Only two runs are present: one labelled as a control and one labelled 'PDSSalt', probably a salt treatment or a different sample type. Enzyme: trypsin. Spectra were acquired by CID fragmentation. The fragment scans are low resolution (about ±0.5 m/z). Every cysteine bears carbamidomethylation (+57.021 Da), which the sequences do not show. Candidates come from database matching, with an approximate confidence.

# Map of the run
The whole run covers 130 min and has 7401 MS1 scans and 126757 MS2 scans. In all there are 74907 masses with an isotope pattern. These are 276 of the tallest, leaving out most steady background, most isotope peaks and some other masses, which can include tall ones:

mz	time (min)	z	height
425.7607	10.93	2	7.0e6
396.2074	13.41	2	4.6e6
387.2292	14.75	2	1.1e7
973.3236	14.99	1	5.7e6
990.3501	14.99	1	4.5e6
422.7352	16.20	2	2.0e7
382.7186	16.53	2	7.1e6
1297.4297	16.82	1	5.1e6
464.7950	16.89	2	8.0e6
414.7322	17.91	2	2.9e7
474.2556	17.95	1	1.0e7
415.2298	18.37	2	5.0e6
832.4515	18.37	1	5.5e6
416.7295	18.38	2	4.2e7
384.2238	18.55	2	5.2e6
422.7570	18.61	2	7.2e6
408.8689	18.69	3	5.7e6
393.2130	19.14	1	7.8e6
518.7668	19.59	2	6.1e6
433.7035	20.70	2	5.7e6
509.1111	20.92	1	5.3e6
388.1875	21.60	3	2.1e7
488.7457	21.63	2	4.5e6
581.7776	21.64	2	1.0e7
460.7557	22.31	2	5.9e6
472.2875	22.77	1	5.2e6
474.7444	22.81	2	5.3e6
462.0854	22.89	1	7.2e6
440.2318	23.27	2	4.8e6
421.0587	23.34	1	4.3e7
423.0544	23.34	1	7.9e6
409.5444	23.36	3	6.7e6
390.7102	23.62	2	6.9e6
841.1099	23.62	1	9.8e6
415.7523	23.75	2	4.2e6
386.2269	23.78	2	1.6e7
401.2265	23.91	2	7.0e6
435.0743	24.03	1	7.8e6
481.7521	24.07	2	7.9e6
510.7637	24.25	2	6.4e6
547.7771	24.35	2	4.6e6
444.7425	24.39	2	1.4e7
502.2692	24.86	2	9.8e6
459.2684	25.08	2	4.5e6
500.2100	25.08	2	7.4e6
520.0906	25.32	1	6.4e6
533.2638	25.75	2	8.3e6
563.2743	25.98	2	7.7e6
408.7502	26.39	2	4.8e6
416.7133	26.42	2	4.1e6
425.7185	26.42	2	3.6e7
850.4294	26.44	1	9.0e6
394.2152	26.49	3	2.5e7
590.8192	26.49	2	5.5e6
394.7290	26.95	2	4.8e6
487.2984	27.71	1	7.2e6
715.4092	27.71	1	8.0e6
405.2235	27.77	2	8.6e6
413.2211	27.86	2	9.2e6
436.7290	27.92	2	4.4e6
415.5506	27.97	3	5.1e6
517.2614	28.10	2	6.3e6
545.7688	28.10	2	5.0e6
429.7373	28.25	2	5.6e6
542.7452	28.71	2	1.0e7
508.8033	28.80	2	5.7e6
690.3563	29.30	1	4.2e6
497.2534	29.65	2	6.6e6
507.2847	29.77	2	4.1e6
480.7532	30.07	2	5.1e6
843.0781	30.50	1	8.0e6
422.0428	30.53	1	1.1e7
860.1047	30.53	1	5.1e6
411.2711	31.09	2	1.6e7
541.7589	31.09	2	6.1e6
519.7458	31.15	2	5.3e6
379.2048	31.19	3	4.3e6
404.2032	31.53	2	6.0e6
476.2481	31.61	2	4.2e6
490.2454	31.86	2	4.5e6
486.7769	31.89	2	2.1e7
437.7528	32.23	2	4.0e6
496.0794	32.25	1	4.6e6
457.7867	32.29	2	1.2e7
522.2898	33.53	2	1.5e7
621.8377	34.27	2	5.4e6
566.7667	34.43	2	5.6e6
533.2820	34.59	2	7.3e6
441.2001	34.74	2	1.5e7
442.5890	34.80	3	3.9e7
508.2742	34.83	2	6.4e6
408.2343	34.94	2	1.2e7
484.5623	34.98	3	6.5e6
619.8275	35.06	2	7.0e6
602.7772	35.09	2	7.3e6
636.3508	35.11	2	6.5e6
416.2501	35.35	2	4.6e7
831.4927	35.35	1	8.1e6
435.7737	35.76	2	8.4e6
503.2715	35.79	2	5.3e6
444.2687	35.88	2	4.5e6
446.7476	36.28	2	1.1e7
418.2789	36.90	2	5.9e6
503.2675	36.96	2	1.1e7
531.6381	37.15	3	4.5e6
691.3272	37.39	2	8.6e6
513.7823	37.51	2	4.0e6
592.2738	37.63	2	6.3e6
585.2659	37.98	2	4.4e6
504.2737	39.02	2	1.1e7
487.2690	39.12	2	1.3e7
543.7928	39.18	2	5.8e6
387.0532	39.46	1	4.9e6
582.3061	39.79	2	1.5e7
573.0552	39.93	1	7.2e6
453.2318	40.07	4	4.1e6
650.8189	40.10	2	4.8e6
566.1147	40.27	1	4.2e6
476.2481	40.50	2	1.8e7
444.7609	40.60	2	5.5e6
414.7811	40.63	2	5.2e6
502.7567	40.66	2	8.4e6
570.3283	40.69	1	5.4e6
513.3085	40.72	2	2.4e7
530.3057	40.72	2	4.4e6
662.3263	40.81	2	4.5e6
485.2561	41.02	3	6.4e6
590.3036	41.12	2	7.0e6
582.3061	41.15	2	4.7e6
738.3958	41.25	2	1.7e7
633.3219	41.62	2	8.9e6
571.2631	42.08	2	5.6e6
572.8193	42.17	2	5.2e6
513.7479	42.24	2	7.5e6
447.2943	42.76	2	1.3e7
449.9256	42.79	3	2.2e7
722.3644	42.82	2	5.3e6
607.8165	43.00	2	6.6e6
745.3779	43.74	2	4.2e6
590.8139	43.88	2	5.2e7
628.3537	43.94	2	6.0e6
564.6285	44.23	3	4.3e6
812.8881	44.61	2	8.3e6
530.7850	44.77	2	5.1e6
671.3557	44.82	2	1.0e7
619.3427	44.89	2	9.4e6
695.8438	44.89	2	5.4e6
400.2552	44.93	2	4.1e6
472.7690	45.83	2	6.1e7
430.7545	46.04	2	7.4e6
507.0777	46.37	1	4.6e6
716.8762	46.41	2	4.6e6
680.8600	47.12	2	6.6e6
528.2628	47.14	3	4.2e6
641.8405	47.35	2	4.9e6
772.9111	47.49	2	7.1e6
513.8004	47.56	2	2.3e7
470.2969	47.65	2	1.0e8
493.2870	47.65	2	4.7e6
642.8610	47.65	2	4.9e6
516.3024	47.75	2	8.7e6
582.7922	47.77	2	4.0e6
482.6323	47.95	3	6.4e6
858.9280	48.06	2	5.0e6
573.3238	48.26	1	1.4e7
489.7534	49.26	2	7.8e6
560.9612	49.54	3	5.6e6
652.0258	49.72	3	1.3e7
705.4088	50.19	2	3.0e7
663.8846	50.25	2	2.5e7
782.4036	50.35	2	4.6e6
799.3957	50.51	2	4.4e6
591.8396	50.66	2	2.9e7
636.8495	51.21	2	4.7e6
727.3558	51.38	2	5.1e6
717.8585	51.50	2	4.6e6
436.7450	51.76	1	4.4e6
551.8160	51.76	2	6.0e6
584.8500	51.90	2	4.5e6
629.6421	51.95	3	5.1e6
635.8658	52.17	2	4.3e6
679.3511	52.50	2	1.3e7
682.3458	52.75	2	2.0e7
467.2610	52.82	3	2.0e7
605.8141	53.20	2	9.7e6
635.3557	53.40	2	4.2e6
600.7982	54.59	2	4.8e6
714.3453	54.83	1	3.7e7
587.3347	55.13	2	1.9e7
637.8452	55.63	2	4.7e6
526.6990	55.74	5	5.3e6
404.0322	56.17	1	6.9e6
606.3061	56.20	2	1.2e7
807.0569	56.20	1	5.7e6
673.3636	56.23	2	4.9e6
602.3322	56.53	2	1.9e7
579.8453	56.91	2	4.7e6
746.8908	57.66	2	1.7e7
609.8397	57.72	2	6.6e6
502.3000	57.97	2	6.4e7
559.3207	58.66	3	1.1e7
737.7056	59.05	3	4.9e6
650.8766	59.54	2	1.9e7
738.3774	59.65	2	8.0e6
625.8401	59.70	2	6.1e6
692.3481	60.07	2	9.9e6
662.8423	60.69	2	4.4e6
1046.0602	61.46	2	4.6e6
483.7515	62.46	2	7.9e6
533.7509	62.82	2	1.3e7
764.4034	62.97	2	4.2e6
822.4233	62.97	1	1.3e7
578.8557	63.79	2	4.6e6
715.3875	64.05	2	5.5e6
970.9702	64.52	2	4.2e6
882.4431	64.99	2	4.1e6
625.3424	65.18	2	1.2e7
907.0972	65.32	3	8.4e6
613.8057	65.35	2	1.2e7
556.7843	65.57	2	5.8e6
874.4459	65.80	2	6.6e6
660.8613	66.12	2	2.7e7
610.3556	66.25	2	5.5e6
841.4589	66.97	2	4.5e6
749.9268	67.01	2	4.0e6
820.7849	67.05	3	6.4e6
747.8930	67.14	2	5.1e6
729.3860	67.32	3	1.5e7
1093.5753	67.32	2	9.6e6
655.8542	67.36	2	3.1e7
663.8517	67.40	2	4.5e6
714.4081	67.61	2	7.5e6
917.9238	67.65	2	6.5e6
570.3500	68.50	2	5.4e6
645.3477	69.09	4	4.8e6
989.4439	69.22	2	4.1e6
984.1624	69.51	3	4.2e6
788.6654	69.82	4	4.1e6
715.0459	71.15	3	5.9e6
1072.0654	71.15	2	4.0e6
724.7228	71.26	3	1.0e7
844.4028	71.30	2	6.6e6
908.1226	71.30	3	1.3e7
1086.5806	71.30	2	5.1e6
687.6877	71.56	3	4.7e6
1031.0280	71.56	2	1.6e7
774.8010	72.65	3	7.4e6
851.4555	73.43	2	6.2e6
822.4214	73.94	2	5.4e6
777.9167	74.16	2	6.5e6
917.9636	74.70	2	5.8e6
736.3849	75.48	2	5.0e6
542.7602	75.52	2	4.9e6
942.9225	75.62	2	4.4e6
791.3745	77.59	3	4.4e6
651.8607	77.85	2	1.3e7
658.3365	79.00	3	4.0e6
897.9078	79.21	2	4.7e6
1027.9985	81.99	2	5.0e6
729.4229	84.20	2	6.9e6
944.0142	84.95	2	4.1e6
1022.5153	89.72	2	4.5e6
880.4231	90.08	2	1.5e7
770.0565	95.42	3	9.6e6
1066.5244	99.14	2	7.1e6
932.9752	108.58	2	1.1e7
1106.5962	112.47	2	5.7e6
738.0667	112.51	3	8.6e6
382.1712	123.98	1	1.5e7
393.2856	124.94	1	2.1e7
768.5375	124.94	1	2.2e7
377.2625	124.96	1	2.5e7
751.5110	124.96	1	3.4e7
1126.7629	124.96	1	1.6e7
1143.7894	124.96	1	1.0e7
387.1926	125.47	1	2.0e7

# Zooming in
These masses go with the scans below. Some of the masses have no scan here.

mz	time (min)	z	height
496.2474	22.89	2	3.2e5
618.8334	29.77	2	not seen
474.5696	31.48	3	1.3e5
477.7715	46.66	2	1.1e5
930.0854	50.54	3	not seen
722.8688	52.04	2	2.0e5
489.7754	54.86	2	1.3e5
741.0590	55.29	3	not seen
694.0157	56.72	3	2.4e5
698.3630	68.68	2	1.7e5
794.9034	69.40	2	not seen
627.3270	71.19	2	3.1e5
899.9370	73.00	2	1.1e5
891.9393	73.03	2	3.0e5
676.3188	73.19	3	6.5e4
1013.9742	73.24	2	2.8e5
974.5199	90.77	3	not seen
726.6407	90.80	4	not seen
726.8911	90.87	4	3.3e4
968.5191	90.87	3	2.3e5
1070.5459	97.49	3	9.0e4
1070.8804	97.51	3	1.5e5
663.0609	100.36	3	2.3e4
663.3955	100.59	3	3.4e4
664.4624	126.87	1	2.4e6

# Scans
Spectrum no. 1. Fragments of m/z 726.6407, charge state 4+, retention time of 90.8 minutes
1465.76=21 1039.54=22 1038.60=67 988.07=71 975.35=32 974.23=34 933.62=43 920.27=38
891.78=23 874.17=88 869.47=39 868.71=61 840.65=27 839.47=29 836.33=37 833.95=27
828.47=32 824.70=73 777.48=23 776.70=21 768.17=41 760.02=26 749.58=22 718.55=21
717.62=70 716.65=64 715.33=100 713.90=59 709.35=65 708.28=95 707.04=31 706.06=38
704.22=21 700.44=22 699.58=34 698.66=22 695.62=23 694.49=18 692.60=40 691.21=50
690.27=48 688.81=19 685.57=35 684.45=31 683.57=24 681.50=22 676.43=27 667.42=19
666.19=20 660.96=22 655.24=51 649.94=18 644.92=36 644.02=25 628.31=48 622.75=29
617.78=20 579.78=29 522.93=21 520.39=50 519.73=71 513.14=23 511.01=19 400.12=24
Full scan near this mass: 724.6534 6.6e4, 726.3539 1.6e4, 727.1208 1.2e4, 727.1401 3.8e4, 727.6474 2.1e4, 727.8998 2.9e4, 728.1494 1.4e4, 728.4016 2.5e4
What each peak is: 400.12 [y4+], 513.14 [y5+ +L], 628.31 [y6+ +D], 715.33 [y7+ +S], 828.47 [y8+ +L], 1038.60 [y10+ +PL], 519.73 [y10++], 676.43 [y13++ +IAE], 891.78 [y26+++], 1465.76 [b14+], 776.70 [b15++ +S], 868.71 [b17++ +IA], 933.62 [b18++ +E], 1039.54 [y10+ iso1]
Best candidate: MVLAASGLEHDELVSIAEPLLSDLPGVK - 0.90

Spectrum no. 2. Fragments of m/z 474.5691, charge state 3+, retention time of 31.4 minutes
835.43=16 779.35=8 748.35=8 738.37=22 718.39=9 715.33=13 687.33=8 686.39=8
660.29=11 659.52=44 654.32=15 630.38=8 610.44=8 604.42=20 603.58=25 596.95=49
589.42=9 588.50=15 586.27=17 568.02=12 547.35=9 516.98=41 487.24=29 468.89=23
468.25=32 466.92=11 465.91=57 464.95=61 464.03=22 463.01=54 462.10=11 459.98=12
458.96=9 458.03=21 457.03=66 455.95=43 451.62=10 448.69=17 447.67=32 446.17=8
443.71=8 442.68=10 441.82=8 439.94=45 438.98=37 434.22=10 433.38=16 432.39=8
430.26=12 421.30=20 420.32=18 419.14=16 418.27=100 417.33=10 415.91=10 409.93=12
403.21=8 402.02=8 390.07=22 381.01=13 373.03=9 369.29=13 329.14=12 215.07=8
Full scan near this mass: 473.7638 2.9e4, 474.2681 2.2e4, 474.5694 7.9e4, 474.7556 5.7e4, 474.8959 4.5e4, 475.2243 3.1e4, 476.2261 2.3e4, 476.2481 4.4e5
What each peak is: 329.14 [y3+ +PGR], 430.26 [y4+ +T], 586.27 [y6+ +VG], 516.98 [y10++], 596.95 [y11++ +C], 654.32 [y12++ +D], 390.07 [b3+ +NDC], 369.29 [b6++ +PHI], 547.35 [b10++], 215.07 [y2-NH3+], 373.03 [b3-NH3+], 468.25 [y9++ or b8++], 487.24 [y5+ or b4+]
Best candidate: NDCPHIVVGTPGR - 0.99

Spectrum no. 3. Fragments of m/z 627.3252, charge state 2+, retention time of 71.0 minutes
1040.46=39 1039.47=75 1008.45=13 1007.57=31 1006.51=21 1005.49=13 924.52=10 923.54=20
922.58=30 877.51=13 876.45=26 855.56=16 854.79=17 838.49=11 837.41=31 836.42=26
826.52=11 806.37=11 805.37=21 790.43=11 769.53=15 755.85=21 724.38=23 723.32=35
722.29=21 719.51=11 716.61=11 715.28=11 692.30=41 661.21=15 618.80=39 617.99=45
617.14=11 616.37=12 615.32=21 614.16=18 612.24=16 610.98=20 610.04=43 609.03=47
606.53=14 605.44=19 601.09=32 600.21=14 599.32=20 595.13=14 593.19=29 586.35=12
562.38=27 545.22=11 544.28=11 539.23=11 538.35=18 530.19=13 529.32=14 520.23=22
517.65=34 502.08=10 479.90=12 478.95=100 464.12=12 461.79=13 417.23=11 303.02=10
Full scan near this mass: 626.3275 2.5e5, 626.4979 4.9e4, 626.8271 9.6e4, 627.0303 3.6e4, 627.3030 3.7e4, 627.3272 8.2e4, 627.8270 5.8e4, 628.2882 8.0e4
What each peak is: 464.12 [y4+], 593.19 [y5+ +E], 692.30 [y6+ +V], 805.37 [y7+ +L], 876.45 [y8+ +A], 1039.47 [y9+ +Y], 520.23 [y9++], 562.38 [b5+], 790.43 [b7+ +VE], 544.28 [b5-H2O+], 617.99 [precursor-H2O++], 806.37 [y7+ iso1], 877.51 [y8+ iso1], 1040.46 [y9+ iso1]
Best candidate: TLYALVEDAMK - 0.99

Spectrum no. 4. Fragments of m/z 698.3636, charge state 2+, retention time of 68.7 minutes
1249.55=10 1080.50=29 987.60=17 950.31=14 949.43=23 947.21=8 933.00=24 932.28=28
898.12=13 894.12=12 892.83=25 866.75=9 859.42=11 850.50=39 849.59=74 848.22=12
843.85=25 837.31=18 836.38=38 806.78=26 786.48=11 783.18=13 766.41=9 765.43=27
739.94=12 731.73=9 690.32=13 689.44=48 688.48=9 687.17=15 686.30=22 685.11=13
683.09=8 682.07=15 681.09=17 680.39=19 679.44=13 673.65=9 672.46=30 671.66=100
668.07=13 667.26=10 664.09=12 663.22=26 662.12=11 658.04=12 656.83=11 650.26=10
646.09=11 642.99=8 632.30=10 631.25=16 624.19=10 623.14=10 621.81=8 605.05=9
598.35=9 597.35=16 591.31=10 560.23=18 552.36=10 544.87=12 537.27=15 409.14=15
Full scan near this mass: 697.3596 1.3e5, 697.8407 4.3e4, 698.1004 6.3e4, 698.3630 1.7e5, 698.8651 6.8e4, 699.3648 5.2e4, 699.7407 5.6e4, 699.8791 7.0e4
What each peak is: 409.14 [y3+ +DFK], 537.27 [y4+ +Q], 650.26 [y5+ +L], 765.43 [y6+ +D], 836.38 [y7+ +A], 949.43 [y8+ +L], 1080.50 [y9+ +M], 597.35 [y10++ +I], 560.23 [b5+], 631.25 [b6+ +A], 859.42 [b8+ +DL], 987.60 [b9+ +Q], 1249.55 [b11+ +DF], 689.44 [precursor-H2O++], 766.41 [y6+ iso1], 837.31 [y7+ iso1], 950.31 [y8+ iso1]
Best candidate: TTIMLADLQDFK - 0.99

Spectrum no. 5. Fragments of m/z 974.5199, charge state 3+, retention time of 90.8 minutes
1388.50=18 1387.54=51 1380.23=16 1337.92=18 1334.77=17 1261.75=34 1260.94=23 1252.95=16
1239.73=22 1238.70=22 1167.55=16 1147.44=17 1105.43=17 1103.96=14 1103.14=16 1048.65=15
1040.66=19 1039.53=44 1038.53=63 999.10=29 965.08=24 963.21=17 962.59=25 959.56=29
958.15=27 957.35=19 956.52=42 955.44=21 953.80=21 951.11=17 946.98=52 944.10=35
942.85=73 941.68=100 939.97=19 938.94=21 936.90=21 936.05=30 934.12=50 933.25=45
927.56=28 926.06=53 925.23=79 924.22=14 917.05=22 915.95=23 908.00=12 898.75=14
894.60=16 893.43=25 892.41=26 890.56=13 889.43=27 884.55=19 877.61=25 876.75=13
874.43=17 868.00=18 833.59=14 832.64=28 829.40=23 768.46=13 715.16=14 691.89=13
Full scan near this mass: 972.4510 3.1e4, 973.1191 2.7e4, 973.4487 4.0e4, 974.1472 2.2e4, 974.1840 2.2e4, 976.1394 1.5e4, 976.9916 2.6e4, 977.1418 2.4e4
What each peak is: 1038.53 [y10+], 1167.55 [y11+ +E], 1238.70 [y12+ +A], 925.23 [y27+++], 691.89 [b13++], 1103.14 [b21++], 1260.94 [b24++ +SDL], 1387.54 [b27++ +PGV], 1334.77 [y13-NH3+], 941.68 [y9+ or b18++], 1039.53 [y10+ iso1]
Best candidate: M[Oxidation]VLAASGLEHDELVSIAEPLLSDLPGVK at M+2 - 0.65

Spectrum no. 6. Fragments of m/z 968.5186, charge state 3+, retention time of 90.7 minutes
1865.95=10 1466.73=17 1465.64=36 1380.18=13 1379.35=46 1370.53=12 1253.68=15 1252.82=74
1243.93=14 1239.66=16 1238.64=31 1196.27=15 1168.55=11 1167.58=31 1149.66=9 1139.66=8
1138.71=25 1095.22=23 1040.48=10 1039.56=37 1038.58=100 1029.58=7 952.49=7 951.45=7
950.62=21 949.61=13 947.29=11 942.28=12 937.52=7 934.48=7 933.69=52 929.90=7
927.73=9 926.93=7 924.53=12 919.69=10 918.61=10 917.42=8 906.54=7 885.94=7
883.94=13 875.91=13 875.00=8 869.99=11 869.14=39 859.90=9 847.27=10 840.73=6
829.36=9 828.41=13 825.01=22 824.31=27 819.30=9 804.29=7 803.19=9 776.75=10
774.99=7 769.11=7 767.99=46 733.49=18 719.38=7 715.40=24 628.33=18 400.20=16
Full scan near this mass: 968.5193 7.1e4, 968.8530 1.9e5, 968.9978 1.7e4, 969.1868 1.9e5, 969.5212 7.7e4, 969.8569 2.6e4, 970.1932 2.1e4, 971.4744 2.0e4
The same neutral mass as scan 1, at another charge and at about the same time. Recurring here: scan 1's b15++, b17++, b18++, y4+, y6+, y7+, y8+ and y10+.
What each peak is: 400.20 [y4+], 628.33 [y6+ +DL], 715.40 [y7+ +S], 828.41 [y8+ +L], 1038.58 [y10+ +PL], 1167.58 [y11+ +E], 1238.64 [y12+ +A], 1465.64 [b14+], 733.49 [b14++], 776.75 [b15++ +S], 869.14 [b17++ +IA], 1865.95 [b18+ +E], 933.69 [b18++], 1095.22 [b21++ +PLL], 1138.71 [b22++ +S], 1196.27 [b23++ +D], 1252.82 [b24++ +L], 1379.35 [b27++ +PGV], 1149.66 [y11-H2O+], 767.99 [b15-H2O++], 859.90 [b17-H2O++], 1029.58 [b20-H2O++], 924.53 [y9-NH3+ or b18-H2O++], 1039.56 [y10+ iso1], 1168.55 [y11+ iso1], 1239.66 [y12+ iso1], 1466.73 [b14+ iso1]
Best candidate: MVLAASGLEHDELVSIAEPLLSDLPGVK - 0.90

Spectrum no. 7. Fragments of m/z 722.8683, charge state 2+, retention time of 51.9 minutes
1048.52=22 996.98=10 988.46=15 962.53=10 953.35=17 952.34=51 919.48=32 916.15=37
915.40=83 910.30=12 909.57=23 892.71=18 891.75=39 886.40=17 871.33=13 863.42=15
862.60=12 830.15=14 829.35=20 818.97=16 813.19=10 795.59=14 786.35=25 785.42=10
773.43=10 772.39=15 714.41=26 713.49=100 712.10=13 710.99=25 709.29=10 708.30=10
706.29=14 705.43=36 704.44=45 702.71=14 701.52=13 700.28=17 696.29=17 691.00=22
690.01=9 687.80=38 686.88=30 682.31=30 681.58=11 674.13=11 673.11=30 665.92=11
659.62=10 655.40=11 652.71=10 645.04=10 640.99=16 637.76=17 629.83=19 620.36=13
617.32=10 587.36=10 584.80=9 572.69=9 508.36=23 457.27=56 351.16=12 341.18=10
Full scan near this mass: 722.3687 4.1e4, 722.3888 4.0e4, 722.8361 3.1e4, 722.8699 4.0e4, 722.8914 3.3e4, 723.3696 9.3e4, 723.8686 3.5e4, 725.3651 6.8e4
What each peak is: 457.27 [y4+], 772.39 [y7+ +DTV], 919.48 [y8+ +F], 1048.52 [y9+ +E], 673.11 [b6+], 988.46 [b9+ +DTV], 508.36 [b5-H2O+], 871.33 [b8-H2O+], 713.49 [precursor-H2O++], 674.13 [b6+ iso1]
Best candidate: EPAVEFDTVPNVK - 0.55

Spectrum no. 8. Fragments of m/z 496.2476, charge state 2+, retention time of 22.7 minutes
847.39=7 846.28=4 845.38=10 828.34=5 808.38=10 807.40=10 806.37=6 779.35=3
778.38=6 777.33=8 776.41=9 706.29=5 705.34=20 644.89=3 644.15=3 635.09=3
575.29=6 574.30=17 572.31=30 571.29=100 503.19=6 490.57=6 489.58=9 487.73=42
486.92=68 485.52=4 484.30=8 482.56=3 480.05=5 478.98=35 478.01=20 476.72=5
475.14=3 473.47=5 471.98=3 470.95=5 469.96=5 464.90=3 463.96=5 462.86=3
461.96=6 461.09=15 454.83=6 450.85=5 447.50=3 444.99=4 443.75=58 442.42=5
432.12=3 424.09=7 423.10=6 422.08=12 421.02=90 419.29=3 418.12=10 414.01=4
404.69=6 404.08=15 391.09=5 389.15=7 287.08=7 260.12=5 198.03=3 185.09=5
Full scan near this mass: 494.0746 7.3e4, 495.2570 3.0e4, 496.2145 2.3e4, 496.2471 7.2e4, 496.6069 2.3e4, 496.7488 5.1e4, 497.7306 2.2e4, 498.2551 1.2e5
What each peak is: 260.12 [y2+ +IK], 389.15 [y3+ +E], 503.19 [y4+ +N], 574.30 [y5+ +A], 705.34 [y6+ +M], 776.41 [y7+ +A], 847.39 [y8+ +A], 287.08 [b4+], 418.12 [b5+ +M], 845.38 [b9+], 198.03 [b3-H2O+], 828.34 [b9-NH3+], 486.92 [precursor-H2O++], 419.29 [b5+ iso1], 706.29 [y6+ iso1], 846.28 [b9+ iso1]
Best candidate: GSAAMANEIK - 0.99

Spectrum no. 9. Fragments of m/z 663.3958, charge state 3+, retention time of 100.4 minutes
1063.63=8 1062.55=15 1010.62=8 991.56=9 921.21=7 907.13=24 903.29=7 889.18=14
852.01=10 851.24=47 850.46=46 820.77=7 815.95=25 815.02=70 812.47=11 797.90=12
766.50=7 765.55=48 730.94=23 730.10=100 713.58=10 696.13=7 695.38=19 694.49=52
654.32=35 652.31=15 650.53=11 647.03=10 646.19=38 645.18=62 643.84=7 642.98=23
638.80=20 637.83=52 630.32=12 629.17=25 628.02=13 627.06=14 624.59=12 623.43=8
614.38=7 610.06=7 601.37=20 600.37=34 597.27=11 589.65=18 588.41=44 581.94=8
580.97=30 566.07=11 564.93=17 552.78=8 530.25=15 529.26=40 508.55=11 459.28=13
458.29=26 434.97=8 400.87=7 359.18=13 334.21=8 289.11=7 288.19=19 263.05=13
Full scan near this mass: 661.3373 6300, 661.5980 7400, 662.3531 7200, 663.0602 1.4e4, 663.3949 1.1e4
What each peak is: 288.19 [y2+ +LR], 359.18 [y3+ +A], 458.29 [y4+ +V], 529.26 [y5+ +A], 600.37 [y6+ +A], 713.58 [y7+ +L], 812.47 [y8+ +V], 889.18 [y20++], 552.78 [b13++], 588.41 [b14++ +A], 637.83 [b15++ +V], 694.49 [b16++ +L], 730.10 [b17++ +A], 765.55 [b18++ +A], 815.02 [b19++ +V], 850.46 [b20++ +A], 907.13 [b21++ +L], 530.25 [y5+ iso1]
Best candidate: LPPPATAAAATAAAVLAAVALR at M+1 - 0.90

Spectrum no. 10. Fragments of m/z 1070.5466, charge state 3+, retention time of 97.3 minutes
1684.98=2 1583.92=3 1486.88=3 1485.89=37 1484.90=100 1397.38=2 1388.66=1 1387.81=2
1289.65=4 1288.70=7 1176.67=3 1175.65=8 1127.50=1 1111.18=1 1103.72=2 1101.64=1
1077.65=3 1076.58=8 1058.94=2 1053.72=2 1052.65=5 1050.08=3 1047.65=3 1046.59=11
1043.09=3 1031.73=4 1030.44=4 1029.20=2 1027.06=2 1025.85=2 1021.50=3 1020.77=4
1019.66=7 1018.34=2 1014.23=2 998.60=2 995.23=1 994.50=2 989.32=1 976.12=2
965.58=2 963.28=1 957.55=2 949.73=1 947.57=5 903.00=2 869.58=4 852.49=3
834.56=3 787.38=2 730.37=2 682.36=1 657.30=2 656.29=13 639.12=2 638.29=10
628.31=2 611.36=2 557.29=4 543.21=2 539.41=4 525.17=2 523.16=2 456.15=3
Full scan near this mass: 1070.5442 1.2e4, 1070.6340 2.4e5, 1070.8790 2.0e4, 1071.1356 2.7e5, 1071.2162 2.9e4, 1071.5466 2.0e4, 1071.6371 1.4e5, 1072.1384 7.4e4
What each peak is: 787.38 [y7+], 957.55 [y9+ +GL], 1046.59 [b10+], 869.58 [b16++], 947.57 [b18++ +VG], 1288.70 [b12-H2O+], 1047.65 [b10+ iso1]
Best candidate: LSDNCTGLQGFLVFNAVGGGTGSGLGSLLLER - 0.90

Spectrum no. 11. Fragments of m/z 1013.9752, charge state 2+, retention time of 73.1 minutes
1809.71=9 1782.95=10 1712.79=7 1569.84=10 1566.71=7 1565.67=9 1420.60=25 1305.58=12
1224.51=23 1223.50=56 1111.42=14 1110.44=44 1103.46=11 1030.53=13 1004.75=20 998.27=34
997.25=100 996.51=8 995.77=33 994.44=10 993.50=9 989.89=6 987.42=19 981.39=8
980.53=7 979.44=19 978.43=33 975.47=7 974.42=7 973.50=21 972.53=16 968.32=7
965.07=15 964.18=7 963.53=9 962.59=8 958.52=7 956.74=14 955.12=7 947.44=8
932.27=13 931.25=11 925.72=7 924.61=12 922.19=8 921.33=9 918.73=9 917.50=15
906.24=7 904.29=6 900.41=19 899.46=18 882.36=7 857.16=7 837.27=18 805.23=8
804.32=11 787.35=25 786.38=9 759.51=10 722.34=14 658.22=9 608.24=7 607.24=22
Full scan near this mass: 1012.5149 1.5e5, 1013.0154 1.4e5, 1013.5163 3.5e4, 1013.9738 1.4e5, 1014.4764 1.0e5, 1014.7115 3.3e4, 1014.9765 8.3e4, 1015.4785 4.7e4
What each peak is: 607.24 [y5+], 722.34 [y6+ +D], 837.27 [y7+ +D], 997.25 [y8+ +C], 1110.44 [y9+ +I], 1223.50 [y10+ +L], 1565.67 [y13+ +DNI], 1712.79 [y14+ +F], 857.16 [y14++], 978.43 [y17++ +GSV], 804.32 [b8+], 917.50 [b9+ +L], 1030.53 [b10+ +I], 1305.58 [b12+ +CD], 1420.60 [b13+ +D], 1809.71 [b16+ +PEY], 786.38 [b8-H2O+], 787.35 [b8-NH3+], 899.46 [b9-H2O+], 900.41 [b9-NH3+], 1004.75 [precursor-H2O++], 608.24 [y5+ iso1], 998.27 [y8+ iso1], 1111.42 [y9+ iso1], 1224.51 [y10+ iso1], 1566.71 [y13+ iso1]
Best candidate: AGSVFDNILICDDPEYAK - 0.99

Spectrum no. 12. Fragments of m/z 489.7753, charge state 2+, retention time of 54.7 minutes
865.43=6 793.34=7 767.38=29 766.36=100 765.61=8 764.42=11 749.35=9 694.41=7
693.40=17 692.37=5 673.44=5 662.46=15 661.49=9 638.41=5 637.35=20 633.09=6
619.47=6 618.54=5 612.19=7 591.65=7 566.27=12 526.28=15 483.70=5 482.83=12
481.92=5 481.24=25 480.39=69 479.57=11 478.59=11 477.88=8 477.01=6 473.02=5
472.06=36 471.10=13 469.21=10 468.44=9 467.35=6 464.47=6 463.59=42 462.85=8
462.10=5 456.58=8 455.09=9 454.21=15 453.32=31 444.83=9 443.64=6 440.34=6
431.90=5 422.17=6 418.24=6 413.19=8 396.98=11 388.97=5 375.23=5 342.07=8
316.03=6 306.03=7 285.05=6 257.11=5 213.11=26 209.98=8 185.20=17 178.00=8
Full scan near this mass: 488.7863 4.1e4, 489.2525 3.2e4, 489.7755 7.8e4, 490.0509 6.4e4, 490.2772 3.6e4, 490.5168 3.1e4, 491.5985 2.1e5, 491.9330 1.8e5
What each peak is: 306.03 [y2+ +MR], 453.32 [y3+ +F], 566.27 [y4+ +L], 637.35 [y5+ +A], 766.36 [y6+ +E], 865.43 [y7+ +V], 213.11 [b2+ +IV], 413.19 [b4+ +EA], 526.28 [b5+ +L], 673.44 [b6+ +F], 749.35 [y6-NH3+], 185.20 [a2+], 480.39 [precursor-H2O++], 638.41 [y5+ iso1], 767.38 [y6+ iso1]
Best candidate: IVEALFMR - 0.99

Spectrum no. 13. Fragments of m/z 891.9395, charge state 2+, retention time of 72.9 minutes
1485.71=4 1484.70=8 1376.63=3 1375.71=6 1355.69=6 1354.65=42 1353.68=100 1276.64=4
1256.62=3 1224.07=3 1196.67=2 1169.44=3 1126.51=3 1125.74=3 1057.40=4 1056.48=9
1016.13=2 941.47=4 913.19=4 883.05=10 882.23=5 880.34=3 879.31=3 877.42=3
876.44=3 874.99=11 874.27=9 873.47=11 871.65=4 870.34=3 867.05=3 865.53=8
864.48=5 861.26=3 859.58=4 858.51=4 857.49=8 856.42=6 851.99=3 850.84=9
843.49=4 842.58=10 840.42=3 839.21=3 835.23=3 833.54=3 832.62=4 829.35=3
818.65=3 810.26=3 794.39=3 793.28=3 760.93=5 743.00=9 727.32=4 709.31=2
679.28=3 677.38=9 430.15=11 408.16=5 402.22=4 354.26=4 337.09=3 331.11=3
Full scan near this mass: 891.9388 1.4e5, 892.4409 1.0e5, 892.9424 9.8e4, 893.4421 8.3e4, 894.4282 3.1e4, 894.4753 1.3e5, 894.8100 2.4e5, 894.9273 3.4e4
What each peak is: 408.16 [y3+ +FNK], 679.28 [y6+ +TAV], 794.39 [y7+ +D], 941.47 [y8+ +F], 1056.48 [y9+ +D], 1169.44 [y10+ +L], 1256.62 [y11+ +S], 1353.68 [y12+ +P], 677.38 [y12++], 1484.70 [y13+ +M], 743.00 [y13++], 430.15 [b5+], 727.32 [b8+ +PSL], 1276.64 [b13+], 1375.71 [b14+ +V], 709.31 [b8-H2O+], 402.22 [a5+], 842.58 [y16++ or b9+], 883.05 [precursor-H2O++], 1057.40 [y9+ iso1], 1354.65 [y12+ iso1], 1376.63 [b14+ iso1], 1485.71 [y13+ iso1]
Best candidate: VGAAMPSLDFDTAVFNK - 0.99

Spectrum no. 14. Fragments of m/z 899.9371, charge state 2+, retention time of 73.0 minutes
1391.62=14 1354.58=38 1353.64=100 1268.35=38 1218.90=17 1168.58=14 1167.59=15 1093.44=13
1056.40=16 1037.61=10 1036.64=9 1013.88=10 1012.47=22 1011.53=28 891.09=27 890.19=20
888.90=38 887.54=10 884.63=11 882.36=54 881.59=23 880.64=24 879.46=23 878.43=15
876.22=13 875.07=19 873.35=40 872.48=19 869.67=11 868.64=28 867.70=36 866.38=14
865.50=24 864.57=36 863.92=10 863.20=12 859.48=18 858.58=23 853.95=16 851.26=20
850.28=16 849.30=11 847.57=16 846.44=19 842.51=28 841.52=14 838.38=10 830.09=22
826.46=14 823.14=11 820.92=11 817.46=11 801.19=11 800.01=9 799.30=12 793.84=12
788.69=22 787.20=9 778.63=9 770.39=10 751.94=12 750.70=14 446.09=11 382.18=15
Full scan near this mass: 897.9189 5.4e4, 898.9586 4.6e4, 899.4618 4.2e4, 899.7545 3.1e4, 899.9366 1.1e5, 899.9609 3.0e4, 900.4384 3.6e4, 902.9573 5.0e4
Relative to scan 13, the neutral mass is about 16.00 Da heavier. The peaks in common include that scan's y9+ and y12+. Shifted by that mass: scan 13's b5+ to 446.09, b14+ to 1391.62.
What each peak is: 1056.40 [y9+], 1353.64 [y12+ +PSL], 446.09 [b5+], 858.58 [b9+], 1391.62 [b14+], 891.09 [precursor-H2O++], 1354.58 [y12+ iso1]
Best candidate: VGAAM[Oxidation]PSLDFDTAVFNK - 0.90

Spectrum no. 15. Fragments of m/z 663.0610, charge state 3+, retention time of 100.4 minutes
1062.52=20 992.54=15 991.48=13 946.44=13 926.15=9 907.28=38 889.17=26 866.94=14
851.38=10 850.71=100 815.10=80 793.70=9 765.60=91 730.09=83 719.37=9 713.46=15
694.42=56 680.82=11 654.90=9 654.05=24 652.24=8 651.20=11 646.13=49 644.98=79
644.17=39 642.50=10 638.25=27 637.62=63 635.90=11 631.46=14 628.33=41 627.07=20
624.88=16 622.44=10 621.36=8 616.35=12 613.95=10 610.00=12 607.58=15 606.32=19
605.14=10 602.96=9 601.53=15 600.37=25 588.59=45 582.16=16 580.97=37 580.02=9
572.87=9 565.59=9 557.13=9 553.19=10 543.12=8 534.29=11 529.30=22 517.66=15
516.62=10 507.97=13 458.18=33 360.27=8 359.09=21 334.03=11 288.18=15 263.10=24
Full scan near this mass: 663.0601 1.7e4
What each peak is: 288.18 [y2+ +LR], 359.09 [y3+ +A], 458.18 [y4+ +V], 529.30 [y5+ +A], 600.37 [y6+ +A], 713.46 [y7+ +L], 889.17 [y20++], 719.37 [b8+], 588.59 [b14++], 637.62 [b15++ +V], 694.42 [b16++ +L], 730.09 [b17++ +A], 765.60 [b18++ +A], 815.10 [b19++ +V], 850.71 [b20++ +A], 907.28 [b21++ +L]
Best candidate: LPPPATAAAATAAAVLAAVALR - 0.90

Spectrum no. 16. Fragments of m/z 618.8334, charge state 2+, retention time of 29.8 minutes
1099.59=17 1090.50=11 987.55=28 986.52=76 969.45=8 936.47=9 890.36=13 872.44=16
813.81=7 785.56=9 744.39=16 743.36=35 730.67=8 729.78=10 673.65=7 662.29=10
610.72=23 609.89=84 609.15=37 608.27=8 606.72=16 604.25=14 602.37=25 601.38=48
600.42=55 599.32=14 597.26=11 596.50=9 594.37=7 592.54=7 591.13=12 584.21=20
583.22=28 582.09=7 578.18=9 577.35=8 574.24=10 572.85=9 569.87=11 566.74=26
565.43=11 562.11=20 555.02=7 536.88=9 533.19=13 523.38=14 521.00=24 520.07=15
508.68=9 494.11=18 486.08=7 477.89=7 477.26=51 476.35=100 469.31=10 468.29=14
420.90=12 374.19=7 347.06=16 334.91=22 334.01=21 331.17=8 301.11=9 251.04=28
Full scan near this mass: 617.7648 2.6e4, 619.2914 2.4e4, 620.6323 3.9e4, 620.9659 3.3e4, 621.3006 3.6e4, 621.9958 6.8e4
What each peak is: 743.36 [y7+], 872.44 [y8+ +E], 986.52 [y9+ +N], 1099.59 [y10+ +L], 251.04 [b2+ +HL], 494.11 [b4+ +NE], 591.13 [b5+ +P], 662.29 [b6+ +A], 890.36 [b8+ +LD], 1090.50 [b10+ +TV], 969.45 [y9-NH3+], 476.35 [b4-H2O+], 574.24 [b5-NH3+], 347.06 [y3+ or b3-H2O+], 609.89 [precursor-H2O++], 744.39 [y7+ iso1], 987.55 [y9+ iso1]
Best candidate: HLNEPALDTVK - 0.99

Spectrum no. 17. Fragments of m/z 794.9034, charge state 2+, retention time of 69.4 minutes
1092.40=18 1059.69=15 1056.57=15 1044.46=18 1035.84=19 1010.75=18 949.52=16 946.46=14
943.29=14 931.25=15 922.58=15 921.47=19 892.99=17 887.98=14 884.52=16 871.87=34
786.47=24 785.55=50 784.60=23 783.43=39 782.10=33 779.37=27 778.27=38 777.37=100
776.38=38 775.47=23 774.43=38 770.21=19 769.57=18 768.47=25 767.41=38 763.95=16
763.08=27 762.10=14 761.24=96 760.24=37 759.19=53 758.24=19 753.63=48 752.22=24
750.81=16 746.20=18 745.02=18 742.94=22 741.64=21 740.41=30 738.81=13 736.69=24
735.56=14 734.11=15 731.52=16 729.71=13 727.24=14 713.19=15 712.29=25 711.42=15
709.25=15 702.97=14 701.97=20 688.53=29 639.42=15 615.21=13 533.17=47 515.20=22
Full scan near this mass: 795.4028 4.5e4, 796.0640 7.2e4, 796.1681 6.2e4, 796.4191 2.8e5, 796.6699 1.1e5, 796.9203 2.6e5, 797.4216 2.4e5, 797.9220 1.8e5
What each peak is: 533.17 [y4+], 759.19 [y6+ +LL], 1056.57 [b10+], 785.55 [precursor-H2O++]
Best candidate: EMALTGLNLLNDER - 0.45

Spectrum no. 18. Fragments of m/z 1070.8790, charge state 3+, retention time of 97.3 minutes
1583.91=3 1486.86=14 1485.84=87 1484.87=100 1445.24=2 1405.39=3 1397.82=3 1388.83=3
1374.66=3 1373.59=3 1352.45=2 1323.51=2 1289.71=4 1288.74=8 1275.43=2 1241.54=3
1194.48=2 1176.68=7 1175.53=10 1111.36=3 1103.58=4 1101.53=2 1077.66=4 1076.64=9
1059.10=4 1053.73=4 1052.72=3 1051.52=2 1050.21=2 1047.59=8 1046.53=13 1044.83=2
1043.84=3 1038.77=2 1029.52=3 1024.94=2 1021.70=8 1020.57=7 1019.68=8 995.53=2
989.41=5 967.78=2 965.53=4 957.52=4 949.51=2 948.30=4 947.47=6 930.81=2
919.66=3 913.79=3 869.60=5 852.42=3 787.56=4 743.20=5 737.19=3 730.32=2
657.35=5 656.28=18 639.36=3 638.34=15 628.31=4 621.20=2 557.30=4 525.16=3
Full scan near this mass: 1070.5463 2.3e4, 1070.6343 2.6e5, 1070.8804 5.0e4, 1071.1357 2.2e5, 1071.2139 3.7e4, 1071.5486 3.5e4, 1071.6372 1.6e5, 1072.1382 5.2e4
What each peak is: 787.56 [y7+], 957.52 [y9+ +GL], 737.19 [y16++], 1111.36 [y23++], 989.41 [b9+], 1046.53 [b10+ +G], 869.60 [b16++], 947.47 [b18++ +VG], 1029.52 [b10-NH3+], 1288.74 [b12-H2O+], 1175.53 [y24++ or b11-H2O+], 1047.59 [b10+ iso1]
Best candidate: LSDNCTGLQGFLVFNAVGGGTGSGLGSLLLER at M+1 - 0.85; else LSDNCTGLQGFLVFN[Deamidated]AVGGGTGSGLGSLLLER - 0.05

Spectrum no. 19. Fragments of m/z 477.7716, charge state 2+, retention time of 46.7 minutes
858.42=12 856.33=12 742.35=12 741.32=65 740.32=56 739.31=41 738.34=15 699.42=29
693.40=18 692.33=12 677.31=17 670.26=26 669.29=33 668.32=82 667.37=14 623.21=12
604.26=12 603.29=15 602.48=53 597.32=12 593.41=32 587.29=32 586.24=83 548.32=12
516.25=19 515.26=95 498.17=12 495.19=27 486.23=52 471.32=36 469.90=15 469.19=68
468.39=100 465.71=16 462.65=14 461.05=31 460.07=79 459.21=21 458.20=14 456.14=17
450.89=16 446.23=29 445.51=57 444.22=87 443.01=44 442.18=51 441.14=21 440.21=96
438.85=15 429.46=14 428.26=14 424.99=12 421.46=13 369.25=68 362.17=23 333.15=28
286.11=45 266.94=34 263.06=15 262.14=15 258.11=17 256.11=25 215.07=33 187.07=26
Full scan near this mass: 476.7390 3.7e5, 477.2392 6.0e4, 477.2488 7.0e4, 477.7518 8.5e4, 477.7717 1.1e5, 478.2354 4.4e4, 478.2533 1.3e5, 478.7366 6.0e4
What each peak is: 262.14 [y2+ +SR], 515.26 [y5+ +PGV], 258.11 [y5++], 586.24 [y6+ +A], 699.42 [y7+ +L], 421.46 [y9++ +AA], 256.11 [b3+ +[Acetyl]-AAA], 369.25 [b4+ +L], 440.21 [b5+ +A], 693.40 [b8+ +PGV], 468.39 [precursor-H2O++], 441.14 [b5+ iso1], 516.25 [y5+ iso1], 587.29 [y6+ iso1]
Best candidate: [Acetyl]-AAALAPGVSR - 0.70

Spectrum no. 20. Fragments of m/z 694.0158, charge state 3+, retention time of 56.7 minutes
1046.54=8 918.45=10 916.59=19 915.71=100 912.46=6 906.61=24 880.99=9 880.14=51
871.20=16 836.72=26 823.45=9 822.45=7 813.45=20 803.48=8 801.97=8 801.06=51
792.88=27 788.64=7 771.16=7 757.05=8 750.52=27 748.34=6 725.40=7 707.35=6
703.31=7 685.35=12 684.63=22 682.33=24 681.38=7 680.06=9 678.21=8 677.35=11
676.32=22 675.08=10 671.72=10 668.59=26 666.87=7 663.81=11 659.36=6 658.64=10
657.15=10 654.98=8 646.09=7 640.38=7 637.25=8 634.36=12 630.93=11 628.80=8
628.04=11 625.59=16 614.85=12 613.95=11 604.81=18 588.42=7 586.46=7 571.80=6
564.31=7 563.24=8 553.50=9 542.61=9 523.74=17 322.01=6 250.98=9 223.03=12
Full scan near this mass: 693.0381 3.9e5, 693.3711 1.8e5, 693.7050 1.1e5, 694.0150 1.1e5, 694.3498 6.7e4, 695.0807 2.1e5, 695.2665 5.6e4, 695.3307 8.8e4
What each peak is: 822.45 [y7+], 1046.54 [y9+ +HS], 523.74 [y9++], 750.52 [y13++], 801.06 [y14++ +T], 836.72 [y15++ +A], 880.14 [y16++ +S], 915.71 [y17++ +A], 250.98 [b2+ +SY], 322.01 [b3+ +A], 586.46 [b11++], 703.31 [b13++ +SF], 563.24 [b6-H2O+], 223.03 [a2+]
Best candidate: SYASATPNLEHSFSSIQLK - 0.99

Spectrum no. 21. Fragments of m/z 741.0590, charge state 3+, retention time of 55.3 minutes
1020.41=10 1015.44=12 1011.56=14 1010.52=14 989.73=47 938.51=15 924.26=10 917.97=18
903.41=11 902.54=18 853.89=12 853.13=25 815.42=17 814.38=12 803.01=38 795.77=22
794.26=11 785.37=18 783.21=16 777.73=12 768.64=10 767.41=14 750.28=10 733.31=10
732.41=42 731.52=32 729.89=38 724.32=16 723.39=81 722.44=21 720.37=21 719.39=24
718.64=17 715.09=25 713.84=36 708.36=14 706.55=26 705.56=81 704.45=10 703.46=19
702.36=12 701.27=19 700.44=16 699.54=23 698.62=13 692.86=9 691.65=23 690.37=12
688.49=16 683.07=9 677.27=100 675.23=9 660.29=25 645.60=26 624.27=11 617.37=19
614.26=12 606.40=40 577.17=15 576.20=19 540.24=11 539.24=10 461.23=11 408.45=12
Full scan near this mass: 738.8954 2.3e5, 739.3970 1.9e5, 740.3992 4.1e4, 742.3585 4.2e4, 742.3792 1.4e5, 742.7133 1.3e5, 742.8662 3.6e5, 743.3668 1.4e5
What each peak is: 815.42 [y7+], 902.54 [y8+ +S], 1015.44 [y9+ +L], 606.40 [y11++ +PV], 803.01 [y15++], 924.26 [y17++ +NQ], 617.37 [b5+], 785.37 [b7+ +PA], 1010.52 [b9+ +PQ], 767.41 [b7-H2O+], 903.41 [y8+ iso1]
Best candidate: FVQNQPAPQPVLSPEATELR - 0.90

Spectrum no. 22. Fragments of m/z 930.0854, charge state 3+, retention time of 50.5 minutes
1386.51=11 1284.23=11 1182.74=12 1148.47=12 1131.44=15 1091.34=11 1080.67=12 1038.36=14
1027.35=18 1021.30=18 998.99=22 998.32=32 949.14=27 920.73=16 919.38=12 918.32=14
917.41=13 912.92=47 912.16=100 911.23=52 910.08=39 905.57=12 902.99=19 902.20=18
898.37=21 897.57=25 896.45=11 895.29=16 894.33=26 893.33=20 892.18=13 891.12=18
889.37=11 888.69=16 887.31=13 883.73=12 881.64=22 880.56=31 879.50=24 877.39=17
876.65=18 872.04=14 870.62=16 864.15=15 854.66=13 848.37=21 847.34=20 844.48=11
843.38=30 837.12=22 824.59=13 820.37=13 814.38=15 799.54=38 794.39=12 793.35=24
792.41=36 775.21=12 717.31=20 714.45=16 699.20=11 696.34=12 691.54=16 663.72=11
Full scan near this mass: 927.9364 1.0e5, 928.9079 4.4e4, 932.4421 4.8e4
What each peak is: 792.41 [y7+], 1148.47 [y11+], 1080.67 [y21++], 877.39 [b17++], 998.32 [b20++ +AAV], 1131.44 [y11-NH3+], 696.34 [b7-H2O+]
Best candidate: IEPEASSPSANEAQQVDAAVGDTDDNR at M+2 - 0.60

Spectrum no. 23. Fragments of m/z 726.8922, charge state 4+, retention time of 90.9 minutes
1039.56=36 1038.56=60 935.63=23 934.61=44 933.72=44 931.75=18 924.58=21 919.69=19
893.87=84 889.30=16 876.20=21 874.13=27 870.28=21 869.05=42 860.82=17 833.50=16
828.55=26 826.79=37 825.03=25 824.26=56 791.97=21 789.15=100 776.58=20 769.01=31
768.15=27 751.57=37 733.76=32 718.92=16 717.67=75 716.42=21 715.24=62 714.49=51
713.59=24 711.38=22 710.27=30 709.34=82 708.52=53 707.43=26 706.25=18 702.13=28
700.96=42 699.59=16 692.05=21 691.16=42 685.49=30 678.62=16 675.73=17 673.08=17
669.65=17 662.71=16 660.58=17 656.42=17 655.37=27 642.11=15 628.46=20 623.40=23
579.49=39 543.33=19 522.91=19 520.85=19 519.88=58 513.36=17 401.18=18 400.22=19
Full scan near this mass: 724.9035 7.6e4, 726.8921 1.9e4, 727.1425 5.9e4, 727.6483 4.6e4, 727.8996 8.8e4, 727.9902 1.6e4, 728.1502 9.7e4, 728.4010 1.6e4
What each peak is: 400.22 [y4+], 513.36 [y5+ +L], 628.46 [y6+ +D], 715.24 [y7+ +S], 828.55 [y8+ +L], 519.88 [y10++ +PL], 733.76 [b14++], 833.50 [b16++ +SI], 869.05 [b17++ +A], 933.72 [b18++ +E], 924.58 [y9-NH3+ or b18-H2O++], 1038.56 [y10+ or b20++], 716.42 [y7+ iso1]
Best candidate: MVLAASGLEHDELVSIAEPLLSDLPGVK at M+1 - 0.90

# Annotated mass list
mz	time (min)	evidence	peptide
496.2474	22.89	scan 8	GSAAMANEIK
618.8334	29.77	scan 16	HLNEPALDTVK
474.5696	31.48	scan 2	NDCPHIVVGTPGR
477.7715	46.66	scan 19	[Acetyl]-AAALAPGVSR (uncertain)
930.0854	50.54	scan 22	IEPEASSPSANEAQQVDAAVGDTDDNR at M+2 (uncertain)
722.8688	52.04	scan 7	EPAVEFDTVPNVK (uncertain)
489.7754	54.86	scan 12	IVEALFMR
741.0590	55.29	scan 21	FVQNQPAPQPVLSPEATELR
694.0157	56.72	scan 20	SYASATPNLEHSFSSIQLK
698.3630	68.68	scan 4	TTIMLADLQDFK
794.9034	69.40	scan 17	EMALTGLNLLNDER (only a guess)
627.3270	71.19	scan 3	TLYALVEDAMK
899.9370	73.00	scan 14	VGAAM[Oxidation]PSLDFDTAVFNK
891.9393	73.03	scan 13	VGAAMPSLDFDTAVFNK
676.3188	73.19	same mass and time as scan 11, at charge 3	AGSVFDNILICDDPEYAK
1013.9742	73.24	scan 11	AGSVFDNILICDDPEYAK
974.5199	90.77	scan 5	M[Oxidation]VLAASGLEHDELVSIAEPLLSDLPGVK at M+2 (uncertain)
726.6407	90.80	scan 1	MVLAASGLEHDELVSIAEPLLSDLPGVK
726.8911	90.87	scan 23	MVLAASGLEHDELVSIAEPLLSDLPGVK at M+1
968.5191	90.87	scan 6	MVLAASGLEHDELVSIAEPLLSDLPGVK
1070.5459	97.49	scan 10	LSDNCTGLQGFLVFNAVGGGTGSGLGSLLLER
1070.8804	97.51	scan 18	LSDNCTGLQGFLVFNAVGGGTGSGLGSLLLER at M+1
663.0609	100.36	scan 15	LPPPATAAAATAAAVLAAVALR
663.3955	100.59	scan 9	LPPPATAAAATAAAVLAAVALR at M+1
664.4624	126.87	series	probably an ethoxylated polymer, one of a series with steps of C2H4O